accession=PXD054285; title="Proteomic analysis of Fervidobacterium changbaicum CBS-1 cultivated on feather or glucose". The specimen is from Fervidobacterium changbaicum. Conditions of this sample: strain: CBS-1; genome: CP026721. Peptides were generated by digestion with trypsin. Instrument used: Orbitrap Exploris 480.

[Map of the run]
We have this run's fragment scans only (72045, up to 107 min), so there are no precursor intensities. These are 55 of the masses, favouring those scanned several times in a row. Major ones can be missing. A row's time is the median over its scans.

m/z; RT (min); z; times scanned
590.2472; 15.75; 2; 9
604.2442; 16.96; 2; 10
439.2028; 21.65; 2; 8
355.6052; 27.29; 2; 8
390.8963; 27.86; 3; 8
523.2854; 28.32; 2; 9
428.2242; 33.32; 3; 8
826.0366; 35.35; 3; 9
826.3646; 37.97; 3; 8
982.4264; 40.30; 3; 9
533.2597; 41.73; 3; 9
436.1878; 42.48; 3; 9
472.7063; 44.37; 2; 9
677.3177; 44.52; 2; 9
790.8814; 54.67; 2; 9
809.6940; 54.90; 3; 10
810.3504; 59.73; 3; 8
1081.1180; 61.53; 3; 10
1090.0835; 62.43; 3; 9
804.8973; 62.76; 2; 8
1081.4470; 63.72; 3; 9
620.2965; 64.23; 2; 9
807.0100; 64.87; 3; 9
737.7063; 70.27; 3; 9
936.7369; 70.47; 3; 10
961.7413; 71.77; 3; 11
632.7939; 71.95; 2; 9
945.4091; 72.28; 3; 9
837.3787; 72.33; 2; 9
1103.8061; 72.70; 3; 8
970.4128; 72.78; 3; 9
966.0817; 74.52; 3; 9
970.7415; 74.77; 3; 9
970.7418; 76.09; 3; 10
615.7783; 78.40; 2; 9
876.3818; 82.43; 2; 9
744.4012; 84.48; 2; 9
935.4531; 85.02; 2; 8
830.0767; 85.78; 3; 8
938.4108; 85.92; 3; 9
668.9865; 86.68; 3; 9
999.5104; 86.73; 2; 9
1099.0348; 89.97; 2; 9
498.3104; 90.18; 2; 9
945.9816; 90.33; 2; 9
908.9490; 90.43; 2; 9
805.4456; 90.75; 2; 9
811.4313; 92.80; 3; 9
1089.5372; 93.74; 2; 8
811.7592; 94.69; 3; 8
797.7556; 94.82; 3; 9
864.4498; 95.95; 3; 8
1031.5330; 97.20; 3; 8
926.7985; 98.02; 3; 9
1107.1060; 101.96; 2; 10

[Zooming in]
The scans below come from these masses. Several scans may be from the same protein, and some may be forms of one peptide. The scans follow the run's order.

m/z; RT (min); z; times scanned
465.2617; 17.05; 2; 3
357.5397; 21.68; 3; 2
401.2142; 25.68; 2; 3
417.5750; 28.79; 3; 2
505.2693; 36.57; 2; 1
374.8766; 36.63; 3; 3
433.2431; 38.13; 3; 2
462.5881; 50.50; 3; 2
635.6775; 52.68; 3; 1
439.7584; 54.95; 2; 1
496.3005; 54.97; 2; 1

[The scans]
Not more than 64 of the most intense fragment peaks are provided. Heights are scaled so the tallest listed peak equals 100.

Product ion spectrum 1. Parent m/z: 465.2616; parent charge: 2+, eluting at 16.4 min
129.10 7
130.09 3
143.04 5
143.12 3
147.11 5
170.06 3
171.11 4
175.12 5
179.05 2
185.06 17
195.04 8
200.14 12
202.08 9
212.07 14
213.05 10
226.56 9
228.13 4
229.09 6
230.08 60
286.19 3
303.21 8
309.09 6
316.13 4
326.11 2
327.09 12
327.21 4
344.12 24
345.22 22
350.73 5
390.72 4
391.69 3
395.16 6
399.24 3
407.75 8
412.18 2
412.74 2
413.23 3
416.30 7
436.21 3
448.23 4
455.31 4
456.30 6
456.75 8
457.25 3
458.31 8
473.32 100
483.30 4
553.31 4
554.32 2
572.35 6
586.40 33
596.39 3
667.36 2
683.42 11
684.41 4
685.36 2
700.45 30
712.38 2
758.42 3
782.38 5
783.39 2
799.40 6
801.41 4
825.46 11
Peptide candidates:
  DNNIGIRK: firm, 99%
Protein: Uncharacterized protein (CBS1_04960, A0ABX5QRW9)
Ions assigned:
147.11  y1
303.21  y2
416.30  y3
473.32  y4
586.40  y5
700.45  y6
350.73  y6++
407.75  y7++
230.08  b2
344.12  b3
129.10  y1-H2O
130.09  y1-NH3
286.19  y2-NH3
455.31  y4-H2O
456.30  y4-NH3
683.42  y6-NH3
399.24  y7-NH3++
212.07  b2-H2O
213.05  b2-NH3
326.11  b3-H2O
327.09  b3-NH3
202.08  a2
316.13  a3
456.75  precursor-NH3++
143.12  internal-IG-CO
171.11  internal-IG
200.14  internal-NI-CO
228.13  internal-NI
229.09  internal-NN
327.21  internal-GIR

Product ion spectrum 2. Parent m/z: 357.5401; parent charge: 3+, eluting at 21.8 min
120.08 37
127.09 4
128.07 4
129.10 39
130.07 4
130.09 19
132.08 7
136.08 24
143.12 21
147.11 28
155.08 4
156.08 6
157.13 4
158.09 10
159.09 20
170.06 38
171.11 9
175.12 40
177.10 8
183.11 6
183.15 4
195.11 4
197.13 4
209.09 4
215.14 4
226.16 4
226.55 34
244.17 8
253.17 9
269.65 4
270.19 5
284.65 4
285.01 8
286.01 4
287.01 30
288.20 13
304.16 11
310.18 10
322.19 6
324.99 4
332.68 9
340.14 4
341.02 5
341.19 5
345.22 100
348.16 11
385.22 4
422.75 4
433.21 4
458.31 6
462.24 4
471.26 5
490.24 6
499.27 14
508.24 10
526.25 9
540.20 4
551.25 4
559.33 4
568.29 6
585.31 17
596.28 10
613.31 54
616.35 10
Peptide candidates:
  LRDNNIGIR: firm, 99%
Protein: Uncharacterized protein (CBS1_04960, A0ABX5QRW9)
Ions assigned:
175.12  y1
288.20  y2
345.22  y3
458.31  y4
270.19  b2
385.22  b3
499.27  b4
613.31  b5
158.09  y1-NH3
253.17  b2-NH3
127.09  b2-NH3++
596.28  b5-NH3
471.26  a4
585.31  a5

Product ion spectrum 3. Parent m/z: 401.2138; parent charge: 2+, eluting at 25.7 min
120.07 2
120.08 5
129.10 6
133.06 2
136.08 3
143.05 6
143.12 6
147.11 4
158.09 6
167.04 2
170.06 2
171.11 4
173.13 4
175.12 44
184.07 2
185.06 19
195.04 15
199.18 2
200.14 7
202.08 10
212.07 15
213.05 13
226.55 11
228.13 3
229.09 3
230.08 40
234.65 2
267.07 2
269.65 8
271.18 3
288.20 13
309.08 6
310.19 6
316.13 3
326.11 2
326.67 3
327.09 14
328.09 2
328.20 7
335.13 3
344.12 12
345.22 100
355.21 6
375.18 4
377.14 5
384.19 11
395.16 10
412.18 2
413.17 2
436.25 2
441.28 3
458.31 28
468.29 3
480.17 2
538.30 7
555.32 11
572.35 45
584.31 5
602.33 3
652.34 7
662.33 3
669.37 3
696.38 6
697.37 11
Relative to scan 1, the neutral mass is about 128.10 Da lighter. Shared peaks include scan 1's b2 and b3. Shifted by that mass: scan 1's y2 to 175.12 (y1 here), y3 to 288.20 (y2 here), y4 to 345.22 (y3 here), y5 to 458.31 (y4 here), y6 to 572.35 (y5 here).
Peptide candidates:
  DNNIGIR: firm, 99%
Protein: Uncharacterized protein (CBS1_04960, A0ABX5QRW9)
Ions assigned:
175.12  y1
288.20  y2
345.22  y3
458.31  y4
572.35  y5
230.08  b2
344.12  b3
158.09  y1-NH3
271.18  y2-NH3
328.20  y3-NH3
441.28  y4-NH3
555.32  y5-NH3
669.37  y6-NH3
212.07  b2-H2O
213.05  b2-NH3
326.11  b3-H2O
327.09  b3-NH3
202.08  a2
316.13  a3
143.12  internal-IG-CO
171.11  internal-IG
200.14  internal-NI-CO
228.13  internal-NI
229.09  internal-NN

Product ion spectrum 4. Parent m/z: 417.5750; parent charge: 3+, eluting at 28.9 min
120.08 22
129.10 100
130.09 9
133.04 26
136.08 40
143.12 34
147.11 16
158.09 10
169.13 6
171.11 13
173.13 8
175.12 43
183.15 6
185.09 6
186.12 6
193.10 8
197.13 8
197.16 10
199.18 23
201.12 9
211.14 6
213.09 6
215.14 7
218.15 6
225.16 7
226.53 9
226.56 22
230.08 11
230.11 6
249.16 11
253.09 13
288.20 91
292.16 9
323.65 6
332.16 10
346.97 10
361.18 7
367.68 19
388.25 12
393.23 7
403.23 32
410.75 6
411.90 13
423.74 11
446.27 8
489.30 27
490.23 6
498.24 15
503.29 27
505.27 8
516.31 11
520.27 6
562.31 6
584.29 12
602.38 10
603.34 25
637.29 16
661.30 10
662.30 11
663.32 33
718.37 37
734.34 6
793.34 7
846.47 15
Peptide candidates:
  KLYKDSIDLR: firm, 99%
Protein: Uncharacterized protein (CBS1_04960, A0ABX5QRW9)
Ions assigned:
175.12  y1
288.20  y2
403.23  y3
516.31  y4
603.34  y5
718.37  y6
846.47  y7
423.74  y7++
505.27  y8++
158.09  y1-NH3
225.16  b2-NH3
411.90  precursor-NH3+++
520.27  internal-LYKD
136.08  immonium Y

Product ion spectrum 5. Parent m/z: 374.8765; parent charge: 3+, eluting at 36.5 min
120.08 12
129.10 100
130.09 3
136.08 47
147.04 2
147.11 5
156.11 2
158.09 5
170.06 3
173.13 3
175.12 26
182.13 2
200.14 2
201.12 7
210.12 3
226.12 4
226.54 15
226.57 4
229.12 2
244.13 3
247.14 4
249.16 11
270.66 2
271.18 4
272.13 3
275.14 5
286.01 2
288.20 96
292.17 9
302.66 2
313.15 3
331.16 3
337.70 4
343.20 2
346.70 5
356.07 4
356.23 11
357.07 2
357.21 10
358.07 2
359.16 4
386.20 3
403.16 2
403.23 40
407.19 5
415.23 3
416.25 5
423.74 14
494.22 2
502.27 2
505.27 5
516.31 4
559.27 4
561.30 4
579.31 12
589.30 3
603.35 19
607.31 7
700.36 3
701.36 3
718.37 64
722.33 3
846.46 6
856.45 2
Against scan 4, this peptide measures about 128.10 Da lighter. Recurring here: that scan's y2, y3, y4, y5, y6, y7, y7++ and y8++.
Peptide candidates:
  LYKDSIDLR: firm, 99%
Protein: Uncharacterized protein (CBS1_04960, A0ABX5QRW9)
Ions assigned:
175.12  y1
288.20  y2
403.23  y3
516.31  y4
603.35  y5
718.37  y6
846.46  y7
423.74  y7++
505.27  y8++
607.31  b5
158.09  y1-NH3
271.18  y2-NH3
386.20  y3-NH3
700.36  y6-H2O
415.23  y7-NH3++
502.27  b4-H2O
589.30  b5-H2O
249.16  a2
579.31  a5
173.13  internal-SI-CO
201.12  internal-SI
229.12  internal-ID
244.13  internal-KD
292.17  internal-YK
313.15  internal-KDS-H2O
331.16  internal-KDS
407.19  internal-YKD
494.22  internal-YKDS
136.08  immonium Y

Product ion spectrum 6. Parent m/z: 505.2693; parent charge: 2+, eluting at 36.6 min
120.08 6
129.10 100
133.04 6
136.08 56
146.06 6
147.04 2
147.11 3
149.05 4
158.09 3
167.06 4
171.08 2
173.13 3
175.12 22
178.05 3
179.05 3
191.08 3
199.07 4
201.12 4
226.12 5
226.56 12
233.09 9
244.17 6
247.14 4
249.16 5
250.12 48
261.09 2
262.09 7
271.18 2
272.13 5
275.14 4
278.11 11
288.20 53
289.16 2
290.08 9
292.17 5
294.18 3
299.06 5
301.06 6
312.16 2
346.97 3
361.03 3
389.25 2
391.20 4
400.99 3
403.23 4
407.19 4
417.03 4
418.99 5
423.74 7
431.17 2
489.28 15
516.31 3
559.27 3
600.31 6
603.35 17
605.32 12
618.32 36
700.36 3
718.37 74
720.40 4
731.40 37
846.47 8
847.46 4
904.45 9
Against scan 5, this peptide measures about 113.08 Da lighter. Shared peaks include that scan's y1, y2, y3, y4, y5, y6, y7 and y7++.
Peptide candidates:
  YKDSIDLR: firm, 99%
Protein: Uncharacterized protein (CBS1_04960, A0ABX5QRW9)
Ions assigned:
175.12  y1
288.20  y2
403.23  y3
516.31  y4
603.35  y5
718.37  y6
846.47  y7
423.74  y7++
292.17  b2
407.19  b3
158.09  y1-NH3
271.18  y2-NH3
700.36  y6-H2O
275.14  b2-NH3
136.08  immonium Y

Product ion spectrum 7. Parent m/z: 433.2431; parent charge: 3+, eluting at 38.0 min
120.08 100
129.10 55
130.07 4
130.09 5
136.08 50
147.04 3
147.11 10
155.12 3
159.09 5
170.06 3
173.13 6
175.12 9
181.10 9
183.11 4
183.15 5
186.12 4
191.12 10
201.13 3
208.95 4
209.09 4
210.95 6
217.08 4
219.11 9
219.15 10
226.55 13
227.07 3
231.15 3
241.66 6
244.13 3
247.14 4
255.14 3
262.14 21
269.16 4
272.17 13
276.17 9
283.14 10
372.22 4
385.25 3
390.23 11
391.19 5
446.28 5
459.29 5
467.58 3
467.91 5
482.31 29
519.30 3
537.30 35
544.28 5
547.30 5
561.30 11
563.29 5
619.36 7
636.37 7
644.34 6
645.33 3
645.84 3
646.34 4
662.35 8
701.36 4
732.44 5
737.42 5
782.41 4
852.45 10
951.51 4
Peptide candidates:
  KAFVDTVFKDK: firm, 99%
Protein: Uncharacterized protein (CBS1_04960, A0ABX5QRW9)
Ions assigned:
147.11  y1
262.14  y2
390.23  y3
537.30  y4
269.16  y4++
636.37  y5
737.42  y6
852.45  y7
951.51  y8
446.28  b4
561.30  b5
662.35  b6
129.10  y1-H2O
130.09  y1-NH3
244.13  y2-H2O
372.22  y3-H2O
519.30  y4-H2O
183.11  b2-NH3
544.28  b5-NH3
644.34  b6-H2O
645.33  b6-NH3
191.12  internal-AF-CO
217.08  internal-DT
219.11  internal-AF
219.15  internal-FV-CO
247.14  internal-FV
276.17  internal-FK
120.08  immonium F

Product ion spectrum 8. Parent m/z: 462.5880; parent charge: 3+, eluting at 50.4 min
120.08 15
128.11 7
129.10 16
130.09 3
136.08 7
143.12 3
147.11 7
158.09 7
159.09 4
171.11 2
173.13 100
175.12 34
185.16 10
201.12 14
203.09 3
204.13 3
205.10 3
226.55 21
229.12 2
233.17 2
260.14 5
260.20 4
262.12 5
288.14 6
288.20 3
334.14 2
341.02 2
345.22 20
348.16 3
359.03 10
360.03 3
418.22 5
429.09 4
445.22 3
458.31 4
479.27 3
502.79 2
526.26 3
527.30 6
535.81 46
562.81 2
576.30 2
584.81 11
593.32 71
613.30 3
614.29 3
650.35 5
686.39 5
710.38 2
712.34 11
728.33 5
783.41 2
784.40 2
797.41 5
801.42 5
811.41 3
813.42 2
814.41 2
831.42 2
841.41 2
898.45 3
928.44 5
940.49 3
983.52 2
Relative to scan 2, this peptide measures about 315.14 Da heavier. The peaks in common include scan 2's y1, y2, y3 and y4. Moved by the same mass: scan 2's b4 to 814.41 (b7 here), b5 to 928.44 (b8 here).
Peptide candidates:
  SIDLRDNNIGIR: firm, 99%
Protein: Uncharacterized protein (CBS1_04960, A0ABX5QRW9)
Ions assigned:
175.12  y1
288.20  y2
345.22  y3
458.31  y4
686.39  y6
801.42  y7
479.27  y8++
535.81  y9++
593.32  y10++
201.12  b2
814.41  b7
928.44  b8
158.09  y1-NH3
783.41  y7-H2O
784.40  y7-NH3
940.49  y8-NH3
527.30  y9-NH3++
584.81  y10-NH3++
173.13  a2
143.12  internal-IG-CO
171.11  internal-IG
229.12  internal-ID

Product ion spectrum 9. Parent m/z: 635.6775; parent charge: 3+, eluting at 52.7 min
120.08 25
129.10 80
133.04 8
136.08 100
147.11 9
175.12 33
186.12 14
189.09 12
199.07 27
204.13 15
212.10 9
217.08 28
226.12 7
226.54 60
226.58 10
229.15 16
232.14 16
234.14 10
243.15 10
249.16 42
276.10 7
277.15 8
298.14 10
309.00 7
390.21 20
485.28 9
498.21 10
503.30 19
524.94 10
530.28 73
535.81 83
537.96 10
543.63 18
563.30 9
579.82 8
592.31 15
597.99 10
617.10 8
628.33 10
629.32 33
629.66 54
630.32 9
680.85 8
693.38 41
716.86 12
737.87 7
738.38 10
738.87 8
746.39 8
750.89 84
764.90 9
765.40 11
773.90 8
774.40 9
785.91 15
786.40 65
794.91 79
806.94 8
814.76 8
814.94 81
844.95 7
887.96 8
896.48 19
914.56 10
Peptide candidates:
  LYKDSIDLRDNNIGIR: good, 90%
Protein: Uncharacterized protein (CBS1_04960, A0ABX5QRW9)
Ions assigned:
175.12  y1
535.81  y9++
693.38  y12++
750.89  y13++
814.94  y14++
543.63  y14+++
597.99  y15+++
277.15  b2
887.96  y15-NH3++
249.16  a2
136.08  immonium Y

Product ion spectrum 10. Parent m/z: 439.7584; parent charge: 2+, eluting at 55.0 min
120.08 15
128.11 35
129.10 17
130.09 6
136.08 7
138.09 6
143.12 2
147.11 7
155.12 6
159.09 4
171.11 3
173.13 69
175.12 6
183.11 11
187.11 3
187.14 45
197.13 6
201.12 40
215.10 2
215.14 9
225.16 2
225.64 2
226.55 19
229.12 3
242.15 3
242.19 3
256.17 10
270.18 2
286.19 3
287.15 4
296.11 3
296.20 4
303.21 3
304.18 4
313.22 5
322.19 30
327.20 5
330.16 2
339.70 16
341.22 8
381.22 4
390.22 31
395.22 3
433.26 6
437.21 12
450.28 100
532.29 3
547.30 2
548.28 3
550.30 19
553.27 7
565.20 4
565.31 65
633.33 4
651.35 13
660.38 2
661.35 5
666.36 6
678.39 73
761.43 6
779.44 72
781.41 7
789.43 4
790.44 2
Peptide candidates:
  VTLDFRK: firm, 99%
Protein: Uncharacterized protein (CBS1_04960, A0ABX5QRW9)
Ions assigned:
147.11  y1
303.21  y2
450.28  y3
565.31  y4
678.39  y5
339.70  y5++
779.44  y6
390.22  y6++
201.12  b2
129.10  y1-H2O
130.09  y1-NH3
286.19  y2-NH3
433.26  y3-NH3
547.30  y4-H2O
548.28  y4-NH3
660.38  y5-H2O
761.43  y6-H2O
381.22  y6-H2O++
183.11  b2-H2O
296.20  b3-H2O
173.13  a2
187.14  internal-TL-CO
197.13  internal-TL-H2O
215.14  internal-TL
229.12  internal-LD
304.18  internal-FR
330.16  internal-TLD
532.29  internal-LDFR
120.08  immonium F

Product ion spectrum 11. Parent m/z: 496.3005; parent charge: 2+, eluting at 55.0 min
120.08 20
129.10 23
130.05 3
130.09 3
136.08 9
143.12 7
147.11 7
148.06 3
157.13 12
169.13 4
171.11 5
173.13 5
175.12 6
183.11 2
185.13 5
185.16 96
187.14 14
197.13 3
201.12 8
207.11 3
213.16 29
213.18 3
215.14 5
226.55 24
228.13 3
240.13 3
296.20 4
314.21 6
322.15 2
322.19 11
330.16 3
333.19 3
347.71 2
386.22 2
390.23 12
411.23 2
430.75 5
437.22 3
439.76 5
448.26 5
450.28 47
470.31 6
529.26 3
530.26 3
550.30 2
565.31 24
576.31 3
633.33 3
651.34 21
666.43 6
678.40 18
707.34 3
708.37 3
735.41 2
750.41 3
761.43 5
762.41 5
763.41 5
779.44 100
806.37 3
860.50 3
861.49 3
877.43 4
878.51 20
Relative to scan 10, this peptide measures about 113.08 Da heavier. Shared peaks include scan 10's y1, y3, y4, y5, y6 and y6++. Shifted by that mass: that scan's b2 to 314.21 (b3 here).
Peptide candidates:
  IVTLDFRK: firm, 99%
Protein: Uncharacterized protein (CBS1_04960, A0ABX5QRW9)
Ions assigned:
147.11  y1
450.28  y3
565.31  y4
678.40  y5
779.44  y6
390.23  y6++
878.51  y7
439.76  y7++
213.16  b2
314.21  b3
129.10  y1-H2O
130.09  y1-NH3
761.43  y6-H2O
762.41  y6-NH3
860.50  y7-H2O
430.75  y7-H2O++
296.20  b3-H2O
185.16  a2
173.13  internal-VT-CO
183.11  internal-VT-H2O
187.14  internal-TL-CO
197.13  internal-TL-H2O
201.12  internal-VT
215.14  internal-TL
330.16  internal-TLD
120.08  immonium F

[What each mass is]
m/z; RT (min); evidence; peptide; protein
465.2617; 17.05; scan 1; DNNIGIRK; Uncharacterized protein (A0ABX5QRW9)
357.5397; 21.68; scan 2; LRDNNIGIR; Uncharacterized protein (A0ABX5QRW9)
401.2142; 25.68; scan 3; DNNIGIR; Uncharacterized protein (A0ABX5QRW9)
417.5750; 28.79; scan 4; KLYKDSIDLR; Uncharacterized protein (A0ABX5QRW9)
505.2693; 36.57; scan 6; YKDSIDLR; Uncharacterized protein (A0ABX5QRW9)
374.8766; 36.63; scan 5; LYKDSIDLR; Uncharacterized protein (A0ABX5QRW9)
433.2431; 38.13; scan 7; KAFVDTVFKDK; Uncharacterized protein (A0ABX5QRW9)
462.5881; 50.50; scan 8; SIDLRDNNIGIR; Uncharacterized protein (A0ABX5QRW9)
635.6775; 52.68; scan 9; LYKDSIDLRDNNIGIR; Uncharacterized protein (A0ABX5QRW9)
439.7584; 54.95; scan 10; VTLDFRK; Uncharacterized protein (A0ABX5QRW9)
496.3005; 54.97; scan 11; IVTLDFRK; Uncharacterized protein (A0ABX5QRW9)

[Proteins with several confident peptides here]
- Scans 1, 2, 3, 4, 5, 6, 7, 8, 9, 10 and 11: 11 peptides of Uncharacterized protein (CBS1_04960, A0ABX5QRW9). These scans cover residues 388-422 of its 521 residues.